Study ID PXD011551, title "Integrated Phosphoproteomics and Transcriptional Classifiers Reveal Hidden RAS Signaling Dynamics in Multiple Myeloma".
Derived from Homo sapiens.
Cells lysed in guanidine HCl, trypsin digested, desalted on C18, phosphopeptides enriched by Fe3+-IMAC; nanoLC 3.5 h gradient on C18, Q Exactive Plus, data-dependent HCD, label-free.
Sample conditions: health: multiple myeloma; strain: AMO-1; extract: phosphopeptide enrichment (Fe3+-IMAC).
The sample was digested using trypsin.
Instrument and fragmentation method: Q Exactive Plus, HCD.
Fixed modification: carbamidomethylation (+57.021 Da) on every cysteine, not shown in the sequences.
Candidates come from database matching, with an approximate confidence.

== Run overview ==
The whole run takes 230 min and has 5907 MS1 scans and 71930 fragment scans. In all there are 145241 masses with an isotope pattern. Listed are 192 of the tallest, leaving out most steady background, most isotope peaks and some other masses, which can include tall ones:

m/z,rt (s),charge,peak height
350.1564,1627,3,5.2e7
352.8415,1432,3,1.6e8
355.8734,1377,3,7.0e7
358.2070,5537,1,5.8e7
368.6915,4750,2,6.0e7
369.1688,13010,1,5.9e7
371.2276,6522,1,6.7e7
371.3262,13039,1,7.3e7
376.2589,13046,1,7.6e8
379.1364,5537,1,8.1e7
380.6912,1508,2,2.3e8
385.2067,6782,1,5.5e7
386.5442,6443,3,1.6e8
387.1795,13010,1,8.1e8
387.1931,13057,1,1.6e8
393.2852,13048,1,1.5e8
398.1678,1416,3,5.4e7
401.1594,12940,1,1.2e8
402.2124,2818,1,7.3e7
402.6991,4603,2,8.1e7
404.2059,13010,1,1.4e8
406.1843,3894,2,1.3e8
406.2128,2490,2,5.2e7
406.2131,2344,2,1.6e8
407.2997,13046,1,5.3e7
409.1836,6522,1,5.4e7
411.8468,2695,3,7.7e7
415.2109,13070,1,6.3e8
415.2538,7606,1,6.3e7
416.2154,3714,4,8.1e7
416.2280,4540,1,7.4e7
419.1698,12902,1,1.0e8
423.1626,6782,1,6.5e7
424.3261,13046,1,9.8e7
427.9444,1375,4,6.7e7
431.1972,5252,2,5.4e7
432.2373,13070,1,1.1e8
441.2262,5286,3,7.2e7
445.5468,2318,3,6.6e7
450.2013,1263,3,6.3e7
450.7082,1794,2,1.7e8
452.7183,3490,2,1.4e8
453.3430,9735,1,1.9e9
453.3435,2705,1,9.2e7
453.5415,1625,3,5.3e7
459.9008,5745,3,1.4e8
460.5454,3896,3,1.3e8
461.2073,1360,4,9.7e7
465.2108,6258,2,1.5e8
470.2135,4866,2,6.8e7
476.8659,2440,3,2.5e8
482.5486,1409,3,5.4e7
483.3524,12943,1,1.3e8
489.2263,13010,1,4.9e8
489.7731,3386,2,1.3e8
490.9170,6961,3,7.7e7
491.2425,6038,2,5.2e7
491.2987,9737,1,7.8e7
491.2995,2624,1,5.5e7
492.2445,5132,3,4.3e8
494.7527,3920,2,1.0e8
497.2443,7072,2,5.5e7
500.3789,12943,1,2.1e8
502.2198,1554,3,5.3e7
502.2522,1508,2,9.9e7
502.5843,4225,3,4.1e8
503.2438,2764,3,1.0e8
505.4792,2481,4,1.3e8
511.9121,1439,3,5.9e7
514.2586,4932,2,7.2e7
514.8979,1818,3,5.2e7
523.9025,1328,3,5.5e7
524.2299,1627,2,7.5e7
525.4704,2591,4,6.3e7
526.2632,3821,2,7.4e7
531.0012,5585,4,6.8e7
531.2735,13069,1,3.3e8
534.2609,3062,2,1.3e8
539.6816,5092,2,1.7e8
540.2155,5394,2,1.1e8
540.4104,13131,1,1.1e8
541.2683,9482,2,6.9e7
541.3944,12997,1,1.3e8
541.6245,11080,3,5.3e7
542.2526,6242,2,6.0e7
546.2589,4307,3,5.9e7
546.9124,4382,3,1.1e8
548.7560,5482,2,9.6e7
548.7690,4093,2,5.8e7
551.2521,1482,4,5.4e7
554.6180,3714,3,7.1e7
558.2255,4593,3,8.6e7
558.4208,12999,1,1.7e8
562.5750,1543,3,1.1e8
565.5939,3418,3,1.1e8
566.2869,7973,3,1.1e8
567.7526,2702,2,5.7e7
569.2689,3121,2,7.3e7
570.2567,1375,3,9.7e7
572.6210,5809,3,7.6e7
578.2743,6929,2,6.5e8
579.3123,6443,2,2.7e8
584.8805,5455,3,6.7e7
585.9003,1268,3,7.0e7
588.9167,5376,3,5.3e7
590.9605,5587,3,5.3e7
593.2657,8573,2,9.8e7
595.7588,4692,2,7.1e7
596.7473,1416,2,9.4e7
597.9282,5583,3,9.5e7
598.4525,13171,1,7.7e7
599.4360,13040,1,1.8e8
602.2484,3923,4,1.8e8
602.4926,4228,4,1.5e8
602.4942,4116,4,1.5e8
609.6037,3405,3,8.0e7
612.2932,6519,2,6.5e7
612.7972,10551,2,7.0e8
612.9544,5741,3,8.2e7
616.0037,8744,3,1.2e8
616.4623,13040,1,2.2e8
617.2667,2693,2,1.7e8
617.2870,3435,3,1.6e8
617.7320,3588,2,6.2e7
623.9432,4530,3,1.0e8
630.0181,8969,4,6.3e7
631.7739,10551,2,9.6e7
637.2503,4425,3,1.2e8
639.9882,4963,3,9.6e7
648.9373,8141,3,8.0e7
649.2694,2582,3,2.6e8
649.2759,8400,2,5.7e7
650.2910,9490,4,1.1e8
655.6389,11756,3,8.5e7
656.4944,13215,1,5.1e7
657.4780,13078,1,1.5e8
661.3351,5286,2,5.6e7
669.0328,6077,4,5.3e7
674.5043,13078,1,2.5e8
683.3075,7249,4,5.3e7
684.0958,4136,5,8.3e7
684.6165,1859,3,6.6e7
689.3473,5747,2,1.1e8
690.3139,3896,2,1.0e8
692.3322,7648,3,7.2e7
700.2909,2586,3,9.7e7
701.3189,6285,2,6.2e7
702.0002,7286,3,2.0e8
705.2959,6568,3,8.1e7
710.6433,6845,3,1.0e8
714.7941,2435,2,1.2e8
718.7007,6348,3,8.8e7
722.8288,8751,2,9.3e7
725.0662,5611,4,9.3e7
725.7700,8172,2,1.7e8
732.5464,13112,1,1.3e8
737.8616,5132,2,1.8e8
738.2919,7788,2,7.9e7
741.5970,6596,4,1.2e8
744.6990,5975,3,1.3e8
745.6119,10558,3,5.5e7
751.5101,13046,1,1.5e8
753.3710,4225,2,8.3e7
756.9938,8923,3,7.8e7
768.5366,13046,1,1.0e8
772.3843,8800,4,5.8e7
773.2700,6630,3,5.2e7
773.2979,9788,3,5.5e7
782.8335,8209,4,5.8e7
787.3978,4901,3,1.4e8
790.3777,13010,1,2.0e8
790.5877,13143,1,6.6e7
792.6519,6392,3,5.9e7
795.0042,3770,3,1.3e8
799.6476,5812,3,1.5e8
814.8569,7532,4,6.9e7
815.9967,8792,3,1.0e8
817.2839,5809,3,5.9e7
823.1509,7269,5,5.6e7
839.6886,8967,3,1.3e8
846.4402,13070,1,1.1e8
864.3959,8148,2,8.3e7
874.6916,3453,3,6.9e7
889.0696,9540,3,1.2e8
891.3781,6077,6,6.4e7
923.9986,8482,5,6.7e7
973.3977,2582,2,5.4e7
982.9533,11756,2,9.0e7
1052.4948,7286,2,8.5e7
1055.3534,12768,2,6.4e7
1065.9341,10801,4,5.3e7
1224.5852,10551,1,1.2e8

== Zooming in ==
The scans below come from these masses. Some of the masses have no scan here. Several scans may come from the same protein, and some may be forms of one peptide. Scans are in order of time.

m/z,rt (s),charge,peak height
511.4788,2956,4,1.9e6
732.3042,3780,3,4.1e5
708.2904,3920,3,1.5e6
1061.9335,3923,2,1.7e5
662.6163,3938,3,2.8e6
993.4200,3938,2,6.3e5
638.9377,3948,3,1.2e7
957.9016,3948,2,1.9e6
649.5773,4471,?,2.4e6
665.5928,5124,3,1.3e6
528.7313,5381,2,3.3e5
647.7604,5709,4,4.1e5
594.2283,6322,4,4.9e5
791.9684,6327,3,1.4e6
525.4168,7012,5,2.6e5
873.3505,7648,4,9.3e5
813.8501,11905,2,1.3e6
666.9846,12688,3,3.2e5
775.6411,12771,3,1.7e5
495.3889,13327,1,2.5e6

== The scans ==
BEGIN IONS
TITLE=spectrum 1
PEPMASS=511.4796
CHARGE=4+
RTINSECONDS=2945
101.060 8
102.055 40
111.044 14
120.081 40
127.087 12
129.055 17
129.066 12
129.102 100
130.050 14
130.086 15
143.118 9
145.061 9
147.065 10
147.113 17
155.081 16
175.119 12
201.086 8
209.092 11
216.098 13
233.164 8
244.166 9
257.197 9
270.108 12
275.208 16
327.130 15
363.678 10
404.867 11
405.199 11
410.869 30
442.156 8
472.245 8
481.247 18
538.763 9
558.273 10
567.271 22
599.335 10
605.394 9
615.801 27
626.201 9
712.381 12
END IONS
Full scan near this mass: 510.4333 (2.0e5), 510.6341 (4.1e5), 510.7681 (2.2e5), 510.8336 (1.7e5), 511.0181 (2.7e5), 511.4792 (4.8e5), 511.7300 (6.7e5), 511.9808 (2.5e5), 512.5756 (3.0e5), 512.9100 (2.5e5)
Matched peaks: 147.113 is y1 +K, 275.208 is y2 +K, 605.394 is y5 +TTK, 129.066 is b2 +AG, 129.102 is y1-H2O, 130.086 is y1-NH3, 257.197 is y2-H2O, 244.166 is y4-NH3²⁺, 481.247 is y9-H3PO4²⁺, 538.763 is y10-H3PO4²⁺, 567.271 is y11-H3PO4²⁺, 615.801 is y12-H3PO4²⁺, 216.098 is internal-SGA, 270.108 is internal-PGD, 327.130 is internal-PGDG, 442.156 is internal-PGDGD, 102.055 is E immonium
Potential peptides: {"AGLESGAEPGDGDS(+79.97)DTTKKK": "80%", "AGLESGAEPGDGDSDT(+79.97)TKKK": "5%", "other": "15%"}
Too few site-determining ions to place the modification firmly.
Protein: H/ACA ribonucleoprotein complex subunit DKC1 (DKC1, O60832)

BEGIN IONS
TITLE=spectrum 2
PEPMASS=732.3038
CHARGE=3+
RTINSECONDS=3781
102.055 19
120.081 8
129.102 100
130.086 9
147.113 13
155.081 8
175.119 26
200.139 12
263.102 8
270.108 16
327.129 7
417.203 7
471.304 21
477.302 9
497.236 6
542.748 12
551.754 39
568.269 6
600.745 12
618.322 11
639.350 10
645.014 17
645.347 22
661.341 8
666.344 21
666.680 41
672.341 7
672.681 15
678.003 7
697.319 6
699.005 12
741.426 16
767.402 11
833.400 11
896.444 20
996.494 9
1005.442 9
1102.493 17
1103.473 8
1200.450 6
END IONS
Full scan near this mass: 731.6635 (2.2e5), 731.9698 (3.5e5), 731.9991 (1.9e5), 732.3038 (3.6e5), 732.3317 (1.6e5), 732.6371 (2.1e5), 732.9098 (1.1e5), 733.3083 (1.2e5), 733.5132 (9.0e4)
Matched peaks: 147.113 is y1 +K, 477.302 is y4 +TTK, 600.745 is y11²⁺, 200.139 is b2 +AK, 129.102 is y1-H2O, 130.086 is y1-NH3, 661.341 is y6-H3PO4, 833.400 is y8-H3PO4, 417.203 is y8-H3PO4²⁺, 1005.442 is y10-H3PO4, 1102.493 is y11-H3PO4, 551.754 is y11-H3PO4²⁺, 639.350 is b7-H3PO4, 767.402 is b9-H3PO4, 896.444 is b10-H3PO4, 270.108 is internal-PGD, 327.129 is internal-PGDG, 102.055 is E immonium
Potential peptides: {"AKAGLES(+79.97)GAEPGDGDS(+79.97)DTTKK at M+1": "85%", "other": "15%"}
Protein: H/ACA ribonucleoprotein complex subunit DKC1 (DKC1, O60832)

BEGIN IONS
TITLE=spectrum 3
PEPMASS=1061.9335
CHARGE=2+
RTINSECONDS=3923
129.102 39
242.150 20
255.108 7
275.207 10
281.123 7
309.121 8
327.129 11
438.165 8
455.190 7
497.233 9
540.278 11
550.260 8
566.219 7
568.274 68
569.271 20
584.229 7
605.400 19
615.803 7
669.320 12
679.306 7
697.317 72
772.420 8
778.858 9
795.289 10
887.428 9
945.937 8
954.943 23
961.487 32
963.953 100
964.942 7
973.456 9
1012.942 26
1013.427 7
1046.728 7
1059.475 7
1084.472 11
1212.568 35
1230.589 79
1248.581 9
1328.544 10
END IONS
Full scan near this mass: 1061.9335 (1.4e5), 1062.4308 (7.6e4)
Matched peaks: 275.207 is y2 +KK, 605.400 is y5 +TTK, 887.428 is y7 +S(+79.97)D, 1059.475 is y9 +GD, 242.150 is b3 +AGL, 795.289 is b8, 129.102 is y1-H2O, 961.487 is y9-H3PO4, 1230.589 is y12-H3PO4, 615.803 is y12-H3PO4²⁺, 497.233 is b6-H3PO4, 568.274 is b7-H3PO4, 697.317 is b8-H3PO4, 1012.942 is prec-H3PO4²⁺, 327.129 is internal-PGDG
Potential peptides: {"AGLES(+79.97)GAEPGDGDS(+79.97)DTTKKK": "90%"}
Protein: H/ACA ribonucleoprotein complex subunit DKC1 (DKC1, O60832)

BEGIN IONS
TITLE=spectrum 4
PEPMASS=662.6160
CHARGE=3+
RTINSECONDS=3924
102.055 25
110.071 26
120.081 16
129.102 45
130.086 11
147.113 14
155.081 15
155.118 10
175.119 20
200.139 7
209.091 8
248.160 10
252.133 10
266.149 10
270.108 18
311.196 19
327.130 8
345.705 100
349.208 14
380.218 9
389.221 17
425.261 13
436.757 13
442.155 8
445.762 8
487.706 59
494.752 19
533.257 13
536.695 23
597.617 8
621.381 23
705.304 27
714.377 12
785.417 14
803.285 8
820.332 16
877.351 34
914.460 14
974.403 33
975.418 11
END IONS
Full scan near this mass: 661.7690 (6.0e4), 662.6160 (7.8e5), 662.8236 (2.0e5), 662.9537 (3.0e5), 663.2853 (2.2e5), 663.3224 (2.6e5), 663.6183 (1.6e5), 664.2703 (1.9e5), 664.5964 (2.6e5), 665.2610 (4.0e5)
Matched peaks: 147.113 is y1 +K, 248.160 is y2 +T, 349.208 is y3 +T, 803.285 is y7, 536.695 is y10²⁺ +PGD, 200.139 is b2 +AK, 714.377 is b8, 785.417 is b9 +A, 914.460 is b10 +E, 129.102 is y1-H2O, 130.086 is y1-NH3, 533.257 is y5-H3PO4, 705.304 is y7-H3PO4, 820.332 is y8-H3PO4, 877.351 is y9-H3PO4, 974.403 is y10-H3PO4, 487.706 is y10-H3PO4²⁺, 155.081 is internal-PG, 270.108 is internal-PGD, 327.130 is internal-PGDG, 442.155 is internal-PGDGD, 102.055 is E immonium
Potential peptides: {"AKAGLESGAEPGDGDS(+79.97)DTTK": "98%"}
Protein: H/ACA ribonucleoprotein complex subunit DKC1 (DKC1, O60832)

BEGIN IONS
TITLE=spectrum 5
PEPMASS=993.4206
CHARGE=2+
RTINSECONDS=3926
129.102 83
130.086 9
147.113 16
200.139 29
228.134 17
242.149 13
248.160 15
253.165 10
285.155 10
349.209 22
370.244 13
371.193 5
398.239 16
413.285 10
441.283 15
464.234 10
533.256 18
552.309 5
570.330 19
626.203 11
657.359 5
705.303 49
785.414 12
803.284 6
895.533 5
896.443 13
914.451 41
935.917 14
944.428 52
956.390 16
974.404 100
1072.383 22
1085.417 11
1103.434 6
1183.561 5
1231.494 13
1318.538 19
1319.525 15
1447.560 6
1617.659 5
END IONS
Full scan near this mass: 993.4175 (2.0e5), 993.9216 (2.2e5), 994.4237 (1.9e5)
Same neutral mass as scan 4, in a different charge state and at about the same time. The peaks in common include that scan's b2, b9, b10, y1, y2, y3 and y7.
Matched peaks: 147.113 is y1 +K, 248.160 is y2 +T, 349.209 is y3 +T, 464.234 is y4 +D, 803.284 is y7 +GDS(+79.97), 1072.383 is y10 +PGD, 200.139 is b2 +AK, 441.283 is b5 +AGL, 570.330 is b6 +E, 657.359 is b7 +S, 785.414 is b9 +GA, 914.451 is b10 +E, 1183.561 is b13 +PGD, 129.102 is y1-H2O, 130.086 is y1-NH3, 533.256 is y5-H3PO4, 705.303 is y7-H3PO4, 974.404 is y10-H3PO4, 1103.434 is y11-H3PO4, 1231.494 is y13-H3PO4, 1318.538 is y14-H3PO4, 253.165 is b3-H2O, 552.309 is b6-H2O, 896.443 is b10-H2O, 413.285 is a5, 944.428 is prec-H3PO4²⁺, 242.149 is internal-AGL, 370.244 is internal-KAGL, 371.193 is internal-AGLE
Potential peptides: {"AKAGLESGAEPGDGDS(+79.97)DTTK": "99%"}
Protein: H/ACA ribonucleoprotein complex subunit DKC1 (DKC1, O60832)

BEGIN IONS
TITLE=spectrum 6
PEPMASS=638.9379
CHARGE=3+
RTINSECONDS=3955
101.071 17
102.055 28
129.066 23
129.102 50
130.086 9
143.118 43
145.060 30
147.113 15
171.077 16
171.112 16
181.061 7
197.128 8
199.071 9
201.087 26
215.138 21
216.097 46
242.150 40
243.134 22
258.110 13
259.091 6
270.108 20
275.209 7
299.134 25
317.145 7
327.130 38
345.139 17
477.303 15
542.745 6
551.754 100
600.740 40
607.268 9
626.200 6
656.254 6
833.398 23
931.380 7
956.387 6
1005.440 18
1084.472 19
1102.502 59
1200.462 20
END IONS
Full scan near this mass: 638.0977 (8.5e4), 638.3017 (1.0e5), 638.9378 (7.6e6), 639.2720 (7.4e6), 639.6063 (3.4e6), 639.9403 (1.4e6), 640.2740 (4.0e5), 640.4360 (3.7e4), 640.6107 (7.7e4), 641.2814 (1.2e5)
Matched peaks: 147.113 is y1 +K, 275.209 is y2 +K, 477.303 is y4 +TT, 931.380 is y8, 1200.462 is y11 +PGD, 600.740 is y11²⁺, 129.066 is b2 +AG, 242.150 is b3 +L, 129.102 is y1-H2O, 130.086 is y1-NH3, 833.398 is y8-H3PO4, 1005.440 is y10-H3PO4, 1102.502 is y11-H3PO4, 551.754 is y11-H3PO4²⁺, 656.254 is y12-H2O²⁺, 101.071 is a2, 143.118 is internal-GL-CO, 145.060 is internal-SG, 171.112 is internal-GL, 201.087 is internal-AE, 215.138 is internal-LE-CO, 216.097 is internal-SGA, 243.134 is internal-LE, 258.110 is internal-GAE, 270.108 is internal-PGD, 327.130 is internal-PGDG, 345.139 is internal-ESGA, 102.055 is E immonium
Potential peptides: {"AGLESGAEPGDGDS(+79.97)DTTKK": "90%"}
Protein: H/ACA ribonucleoprotein complex subunit DKC1 (DKC1, O60832)

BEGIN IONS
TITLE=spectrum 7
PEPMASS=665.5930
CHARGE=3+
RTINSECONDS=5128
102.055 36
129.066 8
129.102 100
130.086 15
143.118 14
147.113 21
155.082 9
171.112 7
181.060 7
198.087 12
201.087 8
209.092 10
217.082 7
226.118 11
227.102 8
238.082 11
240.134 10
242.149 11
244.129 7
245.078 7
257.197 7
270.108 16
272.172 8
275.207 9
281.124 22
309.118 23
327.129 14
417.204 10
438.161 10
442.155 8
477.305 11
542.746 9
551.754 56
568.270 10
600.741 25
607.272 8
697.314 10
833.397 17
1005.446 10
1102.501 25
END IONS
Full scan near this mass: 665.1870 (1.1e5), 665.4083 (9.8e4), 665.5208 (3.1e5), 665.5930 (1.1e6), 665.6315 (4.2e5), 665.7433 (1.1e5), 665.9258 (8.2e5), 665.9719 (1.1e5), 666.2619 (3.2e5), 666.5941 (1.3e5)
Compared with scan 6, the neutral mass is about 79.97 Da heavier. The peaks in common include scan 6's b2, b3, y1, y2, y4 and y11²⁺.
Matched peaks: 147.113 is y1 +K, 275.207 is y2 +K, 477.305 is y4 +TT, 600.741 is y11²⁺, 129.066 is b2 +AG, 242.149 is b3 +L, 129.102 is y1-H2O, 130.086 is y1-NH3, 257.197 is y2-H2O, 833.397 is y8-H3PO4, 417.204 is y8-H3PO4²⁺, 1005.446 is y10-H3PO4, 1102.501 is y11-H3PO4, 551.754 is y11-H3PO4²⁺, 568.270 is b7-H3PO4, 697.314 is b8-H3PO4, 270.108 is internal-PGD, 327.129 is internal-PGDG, 442.155 is internal-PGDGD, 102.055 is E immonium
Potential peptides: {"AGLES(+79.97)GAEPGDGDS(+79.97)DTTKK": "95%"}
Protein: H/ACA ribonucleoprotein complex subunit DKC1 (DKC1, O60832)

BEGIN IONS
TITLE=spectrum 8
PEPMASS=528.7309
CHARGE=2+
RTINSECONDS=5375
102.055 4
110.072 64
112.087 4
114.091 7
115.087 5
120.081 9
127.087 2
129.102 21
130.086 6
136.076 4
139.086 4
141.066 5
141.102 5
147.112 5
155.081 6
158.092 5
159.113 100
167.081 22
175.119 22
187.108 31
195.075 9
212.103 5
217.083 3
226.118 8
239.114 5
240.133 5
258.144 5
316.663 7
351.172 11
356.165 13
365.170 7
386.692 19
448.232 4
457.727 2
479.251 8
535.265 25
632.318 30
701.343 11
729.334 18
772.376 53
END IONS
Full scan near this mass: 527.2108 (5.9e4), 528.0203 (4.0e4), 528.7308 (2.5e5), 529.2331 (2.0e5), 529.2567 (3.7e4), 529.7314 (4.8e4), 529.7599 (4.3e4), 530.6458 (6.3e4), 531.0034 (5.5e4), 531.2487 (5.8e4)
Matched peaks: 175.119 is y1 +R, 448.232 is y3 +CL, 535.265 is y4 +S, 632.318 is y5 +P, 316.663 is y5²⁺, 187.108 is b2 +SV, 258.144 is b3 +A, 158.092 is y1-NH3, 701.343 is y6-H3PO4, 351.172 is y6-H3PO4²⁺, 772.376 is y7-H3PO4, 386.692 is y7-H3PO4²⁺, 240.133 is b3-H2O, 159.113 is a2, 112.087 is R-NH3 immonium
Potential peptides: {"SVAS(+79.97)PSCLR": "99%"}
Protein: Transcription regulator protein BACH2 (BACH2, Q9BYV9)

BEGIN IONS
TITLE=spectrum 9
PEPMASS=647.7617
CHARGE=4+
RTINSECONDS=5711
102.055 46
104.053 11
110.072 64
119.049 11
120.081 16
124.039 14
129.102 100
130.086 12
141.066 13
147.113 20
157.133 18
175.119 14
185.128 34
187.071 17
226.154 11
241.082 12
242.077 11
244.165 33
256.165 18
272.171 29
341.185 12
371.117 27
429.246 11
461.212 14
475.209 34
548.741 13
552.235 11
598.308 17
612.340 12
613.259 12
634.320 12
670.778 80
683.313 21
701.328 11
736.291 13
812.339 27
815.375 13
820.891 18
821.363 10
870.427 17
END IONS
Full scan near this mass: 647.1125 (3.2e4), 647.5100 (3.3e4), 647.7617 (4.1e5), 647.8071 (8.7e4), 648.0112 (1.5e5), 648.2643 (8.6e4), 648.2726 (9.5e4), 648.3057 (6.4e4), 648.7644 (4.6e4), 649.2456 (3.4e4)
Matched peaks: 147.113 is y1 +K, 244.165 is y2 +P, 634.320 is y5 +DM(+15.99)K, 683.313 is b7, 812.339 is b8 +E, 475.209 is b9²⁺ +H, 548.741 is b10²⁺ +F, 613.259 is b11²⁺ +E, 670.778 is b12²⁺ +D, 736.291 is b13²⁺ +M, 129.102 is y1-H2O, 130.086 is y1-NH3, 226.154 is y2-H2O, 187.071 is internal-EG, 102.055 is E immonium, 104.053 is M immonium, 110.072 is H immonium, 120.081 is F immonium
Potential peptides: {"GREGPGEEHFEDMAS(+79.97)DEDM(+15.99)KPK at M+1": "85%", "other": "15%"}
Protein: AT-rich interactive domain-containing protein 3A (ARID3A, Q99856)

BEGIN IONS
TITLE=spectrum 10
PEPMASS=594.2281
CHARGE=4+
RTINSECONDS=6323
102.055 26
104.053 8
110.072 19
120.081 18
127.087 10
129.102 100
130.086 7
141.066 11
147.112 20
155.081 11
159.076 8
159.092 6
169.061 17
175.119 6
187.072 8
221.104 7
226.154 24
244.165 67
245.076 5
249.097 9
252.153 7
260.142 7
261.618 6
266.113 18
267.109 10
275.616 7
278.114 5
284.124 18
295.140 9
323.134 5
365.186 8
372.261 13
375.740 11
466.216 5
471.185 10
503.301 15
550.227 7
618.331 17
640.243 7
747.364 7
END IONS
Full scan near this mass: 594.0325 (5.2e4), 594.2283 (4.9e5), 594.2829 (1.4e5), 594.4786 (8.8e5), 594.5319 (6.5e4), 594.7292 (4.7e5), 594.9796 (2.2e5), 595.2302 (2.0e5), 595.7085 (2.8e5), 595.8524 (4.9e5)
Matched peaks: 147.112 is y1 +K, 244.165 is y2 +P, 372.261 is y3 +K, 503.301 is y4 +M, 252.153 is y4²⁺, 618.331 is y5 +D, 747.364 is y6 +E, 187.072 is b2 +EG, 284.124 is b3 +P, 129.102 is y1-H2O, 130.086 is y1-NH3, 226.154 is y2-H2O, 365.186 is y6-H2O²⁺, 466.216 is y8-H3PO4²⁺, 169.061 is b2-H2O, 266.113 is b3-H2O, 323.134 is b4-H2O, 102.055 is a1, 159.076 is a2, 127.087 is internal-GP-CO, 155.081 is internal-GP, 245.076 is internal-ED, 249.097 is internal-EH-H2O, 260.142 is internal-MK, 267.109 is internal-EH, 550.227 is internal-PGEEH, 104.053 is M immonium, 110.072 is H immonium, 120.081 is F immonium
Potential peptides: {"EGPGEEHFEDM(+15.99)AS(+79.97)DEDMKPK": "90%"}
Protein: AT-rich interactive domain-containing protein 3A (ARID3A, Q99856)

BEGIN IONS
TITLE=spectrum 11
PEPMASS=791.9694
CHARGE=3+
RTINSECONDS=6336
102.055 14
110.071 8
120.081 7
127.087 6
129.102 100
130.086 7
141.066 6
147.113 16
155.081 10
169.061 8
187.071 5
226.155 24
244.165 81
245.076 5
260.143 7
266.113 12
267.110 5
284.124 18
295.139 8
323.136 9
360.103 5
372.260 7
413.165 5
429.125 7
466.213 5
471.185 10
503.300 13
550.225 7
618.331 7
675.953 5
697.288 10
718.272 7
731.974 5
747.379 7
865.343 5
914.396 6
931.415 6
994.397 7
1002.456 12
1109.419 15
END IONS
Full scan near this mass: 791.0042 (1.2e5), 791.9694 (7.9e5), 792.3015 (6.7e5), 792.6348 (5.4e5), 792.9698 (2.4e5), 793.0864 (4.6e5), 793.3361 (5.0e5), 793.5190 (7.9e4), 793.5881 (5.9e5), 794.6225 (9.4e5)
The same neutral mass as scan 10, in a different charge state and at about the same time. The peaks in common include that scan's b2, b3, y1, y2, y3, y4 and y5.
Matched peaks: 147.113 is y1 +K, 244.165 is y2 +P, 372.260 is y3 +K, 503.300 is y4 +M, 618.331 is y5 +D, 187.071 is b2 +EG, 284.124 is b3 +P, 129.102 is y1-H2O, 130.086 is y1-NH3, 226.155 is y2-H2O, 931.415 is y8-H3PO4, 466.213 is y8-H3PO4²⁺, 1002.456 is y9-H3PO4, 697.288 is y12-H3PO4²⁺, 169.061 is b2-H2O, 266.113 is b3-H2O, 323.136 is b4-H2O, 718.272 is b7-H2O, 865.343 is b8-H2O, 994.397 is b9-H2O, 1109.419 is b10-H2O, 102.055 is a1, 127.087 is internal-GP-CO, 155.081 is internal-GP, 245.076 is internal-ED, 260.143 is internal-MK, 267.110 is internal-EH, 360.103 is internal-DED, 413.165 is internal-PGEE, 550.225 is internal-PGEEH, 110.071 is H immonium, 120.081 is F immonium
Potential peptides: {"EGPGEEHFEDM(+15.99)AS(+79.97)DEDMKPK": "99%"}
Protein: AT-rich interactive domain-containing protein 3A (ARID3A, Q99856)

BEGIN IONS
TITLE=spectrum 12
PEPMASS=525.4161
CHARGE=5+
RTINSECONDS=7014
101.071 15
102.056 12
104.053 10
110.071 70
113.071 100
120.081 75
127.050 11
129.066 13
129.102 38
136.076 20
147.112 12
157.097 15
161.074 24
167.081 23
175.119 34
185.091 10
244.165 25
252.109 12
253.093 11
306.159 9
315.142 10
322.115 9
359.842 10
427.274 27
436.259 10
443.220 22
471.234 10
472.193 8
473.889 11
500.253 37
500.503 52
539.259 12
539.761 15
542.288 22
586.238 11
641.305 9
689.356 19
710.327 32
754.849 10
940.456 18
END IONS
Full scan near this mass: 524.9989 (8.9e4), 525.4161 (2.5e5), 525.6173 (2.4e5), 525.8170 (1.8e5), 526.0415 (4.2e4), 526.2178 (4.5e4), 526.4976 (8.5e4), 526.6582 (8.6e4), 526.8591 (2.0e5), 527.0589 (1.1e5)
Matched peaks: 175.119 is y1 +R, 306.159 is y2 +M, 443.220 is y3 +H, 542.288 is y4 +V, 689.356 is y5 +F, 940.456 is y8 +GGH, 539.259 is y9²⁺ +H, 359.842 is y9³⁺, 641.305 is y11²⁺ +GF, 754.849 is y14-H3PO4²⁺, 161.074 is a2, 101.071 is internal-GA-CO, 129.066 is internal-GA, 252.109 is internal-GGH, 104.053 is M immonium, 110.071 is H immonium, 120.081 is F immonium, 136.076 is Y immonium, 539.761 is y9²⁺ 13C
Potential peptides: {"GMGGHGYGGAGDAS(+79.97)SGFHGGHFVHMR": "45%", "GMGGHGYGGAGDASS(+79.97)GFHGGHFVHMR": "40%", "other": "15%"}
Too few site-determining ions to place the modification firmly.
Protein: Heterogeneous nuclear ribonucleoprotein H3 (HNRNPH3, P31942)

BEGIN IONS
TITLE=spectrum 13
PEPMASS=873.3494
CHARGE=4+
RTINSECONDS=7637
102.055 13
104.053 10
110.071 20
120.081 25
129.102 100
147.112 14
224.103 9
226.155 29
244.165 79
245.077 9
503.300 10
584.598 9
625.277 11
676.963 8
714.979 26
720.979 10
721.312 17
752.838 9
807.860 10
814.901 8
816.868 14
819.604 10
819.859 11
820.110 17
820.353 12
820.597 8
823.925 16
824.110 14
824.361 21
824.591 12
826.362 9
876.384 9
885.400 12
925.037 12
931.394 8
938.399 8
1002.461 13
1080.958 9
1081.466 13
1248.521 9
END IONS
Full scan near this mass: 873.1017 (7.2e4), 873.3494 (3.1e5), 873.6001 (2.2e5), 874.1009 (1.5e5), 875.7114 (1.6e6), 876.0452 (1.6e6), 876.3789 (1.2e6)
Matched peaks: 147.112 is y1 +K, 244.165 is y2 +P, 503.300 is y4 +MK, 129.102 is y1-H2O, 226.155 is y2-H2O, 1002.461 is y9-H3PO4, 1248.521 is y11-H3PO4, 816.868 is b17-H3PO4²⁺, 885.400 is b18-H3PO4²⁺, 1080.958 is b21-H3PO4²⁺, 102.055 is a1, 104.053 is M immonium, 110.071 is H immonium, 120.081 is F immonium, 1081.466 is b21-H3PO4²⁺ 13C
Potential peptides: {"EGTPGS(+79.97)PGRGREGPGEEHFEDMAS(+79.97)DEDMKPK at M+1": "50%", "EGT(+79.97)PGSPGRGREGPGEEHFEDMAS(+79.97)DEDMKPK at M+1": "40%"}
Too few site-determining ions to place the modification firmly.
Protein: AT-rich interactive domain-containing protein 3A (ARID3A, Q99856)

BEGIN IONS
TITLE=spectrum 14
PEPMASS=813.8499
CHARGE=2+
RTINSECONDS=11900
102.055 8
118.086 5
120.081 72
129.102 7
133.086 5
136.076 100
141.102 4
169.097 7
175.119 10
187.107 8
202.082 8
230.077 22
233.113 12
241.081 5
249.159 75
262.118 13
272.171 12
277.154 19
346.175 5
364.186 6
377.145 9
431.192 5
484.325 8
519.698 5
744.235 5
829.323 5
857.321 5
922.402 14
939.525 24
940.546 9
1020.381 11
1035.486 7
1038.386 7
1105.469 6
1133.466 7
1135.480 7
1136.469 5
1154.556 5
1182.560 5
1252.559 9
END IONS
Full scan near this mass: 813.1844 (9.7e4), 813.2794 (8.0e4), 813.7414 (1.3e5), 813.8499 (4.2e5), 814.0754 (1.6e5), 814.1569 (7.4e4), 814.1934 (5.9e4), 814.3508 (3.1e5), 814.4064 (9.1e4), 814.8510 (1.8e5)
Matched peaks: 118.086 is y1 +V, 233.113 is y2 +D, 277.154 is b2 +YL, 364.186 is b3 +S, 1020.381 is b8, 1133.466 is b9 +I, 1252.559 is y11-H3PO4, 346.175 is b3-H2O, 922.402 is b8-H3PO4, 1035.486 is b9-H3PO4, 1182.560 is b10-H3PO4, 249.159 is a2, 1105.469 is a9, 202.082 is internal-ND-CO, 230.077 is internal-ND, 262.118 is internal-FN, 377.145 is internal-FND, 120.081 is F immonium, 136.076 is Y immonium
Potential peptides: {"YLSMSRS(+79.97)DIFNDV": "50%", "YLSMS(+79.97)RSDIFNDV": "45%", "YLS(+79.97)MSRSDIFNDV": "5%"}
Too few site-determining ions to place the modification firmly.
Protein: G-protein coupled receptor-associated protein LMBRD2 (LMBRD2, Q68DH5)

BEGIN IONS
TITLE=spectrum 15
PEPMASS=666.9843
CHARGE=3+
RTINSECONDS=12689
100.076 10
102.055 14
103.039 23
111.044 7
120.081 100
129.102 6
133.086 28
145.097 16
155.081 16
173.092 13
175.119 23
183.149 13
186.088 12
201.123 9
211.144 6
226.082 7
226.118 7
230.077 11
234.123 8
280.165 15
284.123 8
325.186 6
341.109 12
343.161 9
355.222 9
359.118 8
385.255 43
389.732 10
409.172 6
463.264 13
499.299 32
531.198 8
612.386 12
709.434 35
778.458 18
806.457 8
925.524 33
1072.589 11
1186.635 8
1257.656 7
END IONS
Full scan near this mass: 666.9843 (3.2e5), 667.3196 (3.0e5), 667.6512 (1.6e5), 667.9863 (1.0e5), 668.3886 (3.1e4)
Matched peaks: 175.119 is y1 +R, 385.255 is y3 +PI, 499.299 is y4 +N, 612.386 is y5 +L, 709.434 is y6 +P, 355.222 is y6²⁺, 173.092 is b2 +AT, 531.198 is b5 +END, 778.458 is y7-H3PO4, 389.732 is y7-H3PO4²⁺, 925.524 is y8-H3PO4, 463.264 is y8-H3PO4²⁺, 1072.589 is y9-H3PO4, 1186.635 is y10-H3PO4, 155.081 is b2-H2O, 284.123 is b3-H2O, 145.097 is a2, 183.149 is internal-PL-CO, 186.088 is internal-AN, 211.144 is internal-PL, 230.077 is internal-ND, 325.186 is internal-PLN, 341.109 is internal-END-H2O, 343.161 is internal-NDI, 359.118 is internal-END, 102.055 is E immonium, 120.081 is F immonium
Potential peptides: {"ATENDIANFFS(+79.97)PLNPIR": "99%"}
Protein: Heterogeneous nuclear ribonucleoprotein H3 (HNRNPH3, P31942)

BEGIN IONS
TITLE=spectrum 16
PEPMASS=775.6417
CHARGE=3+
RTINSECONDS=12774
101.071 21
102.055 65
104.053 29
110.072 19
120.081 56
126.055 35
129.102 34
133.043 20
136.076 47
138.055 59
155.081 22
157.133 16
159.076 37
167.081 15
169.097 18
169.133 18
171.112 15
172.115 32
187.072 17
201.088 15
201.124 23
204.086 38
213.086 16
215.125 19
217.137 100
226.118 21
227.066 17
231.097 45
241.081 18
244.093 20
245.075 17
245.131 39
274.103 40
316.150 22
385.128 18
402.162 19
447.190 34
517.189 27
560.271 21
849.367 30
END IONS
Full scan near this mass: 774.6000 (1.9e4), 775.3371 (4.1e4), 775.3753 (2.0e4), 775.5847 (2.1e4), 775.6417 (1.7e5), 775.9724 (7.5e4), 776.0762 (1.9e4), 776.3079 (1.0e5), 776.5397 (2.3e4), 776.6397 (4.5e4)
Matched peaks: 245.131 is b2 +MI, 447.190 is b4 +SD, 560.271 is b5 +I, 849.367 is b8 +SSD, 159.076 is y2-H3PO4, 274.103 is y3-H3PO4, 402.162 is y4-H3PO4, 517.189 is y5-H3PO4, 217.137 is a2, 316.150 is internal-ISD, 101.071 is Q immonium, 102.055 is E immonium, 104.053 is M immonium, 133.043 is C(cam) immonium
Potential peptides: {"MISDISSDIEALGCSMDQDS(+79.97)A": "90%"}
Protein: Cerebral cavernous malformations 2 protein (CCM2, Q9BSQ5)

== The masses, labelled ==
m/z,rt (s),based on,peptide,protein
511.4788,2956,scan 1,AGLESGAEPGDGDS(+79.97)DTTKKK (site uncertain),DKC1
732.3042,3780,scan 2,AKAGLES(+79.97)GAEPGDGDS(+79.97)DTTKK at M+1,DKC1
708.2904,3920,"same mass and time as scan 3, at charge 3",AGLES(+79.97)GAEPGDGDS(+79.97)DTTKKK,DKC1
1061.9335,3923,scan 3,AGLES(+79.97)GAEPGDGDS(+79.97)DTTKKK,DKC1
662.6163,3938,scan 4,AKAGLESGAEPGDGDS(+79.97)DTTK,DKC1
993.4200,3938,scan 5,AKAGLESGAEPGDGDS(+79.97)DTTK,DKC1
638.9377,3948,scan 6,AGLESGAEPGDGDS(+79.97)DTTKK,DKC1
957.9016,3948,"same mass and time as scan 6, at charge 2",AGLESGAEPGDGDS(+79.97)DTTKK,DKC1
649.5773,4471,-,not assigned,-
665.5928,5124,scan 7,AGLES(+79.97)GAEPGDGDS(+79.97)DTTKK,DKC1
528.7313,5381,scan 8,SVAS(+79.97)PSCLR,BACH2
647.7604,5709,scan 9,GREGPGEEHFEDMAS(+79.97)DEDM(+15.99)KPK at M+1,ARID3A
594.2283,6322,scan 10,EGPGEEHFEDM(+15.99)AS(+79.97)DEDMKPK,ARID3A
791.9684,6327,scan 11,EGPGEEHFEDM(+15.99)AS(+79.97)DEDMKPK,ARID3A
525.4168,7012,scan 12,GMGGHGYGGAGDAS(+79.97)SGFHGGHFVHMR (site uncertain),HNRNPH3
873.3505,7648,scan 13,EGTPGS(+79.97)PGRGREGPGEEHFEDMAS(+79.97)DEDMKPK at M+1 (site uncertain),ARID3A
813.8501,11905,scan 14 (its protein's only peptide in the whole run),YLSMSRS(+79.97)DIFNDV (site uncertain),LMBRD2 (rests on one peptide)
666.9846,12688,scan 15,ATENDIANFFS(+79.97)PLNPIR,HNRNPH3
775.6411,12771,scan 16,MISDISSDIEALGCSMDQDS(+79.97)A,CCM2
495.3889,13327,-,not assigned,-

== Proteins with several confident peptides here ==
- Scans 1, 2, 3, 4, 5, 6 and 7: 4 peptides of H/ACA ribonucleoprotein complex subunit DKC1 (DKC1, O60832). These scans cover residues 479-500 of its 514 residues.
- Scans 9, 10, 11 and 13: 3 peptides of AT-rich interactive domain-containing protein 3A (ARID3A, Q99856). These scans cover residues 96-126 of its 593 residues.
- Scans 12 and 15: 2 peptides of Heterogeneous nuclear ribonucleoprotein H3 (HNRNPH3, P31942). These scans cover residues 175-200 and 206-222 of its 346 residues.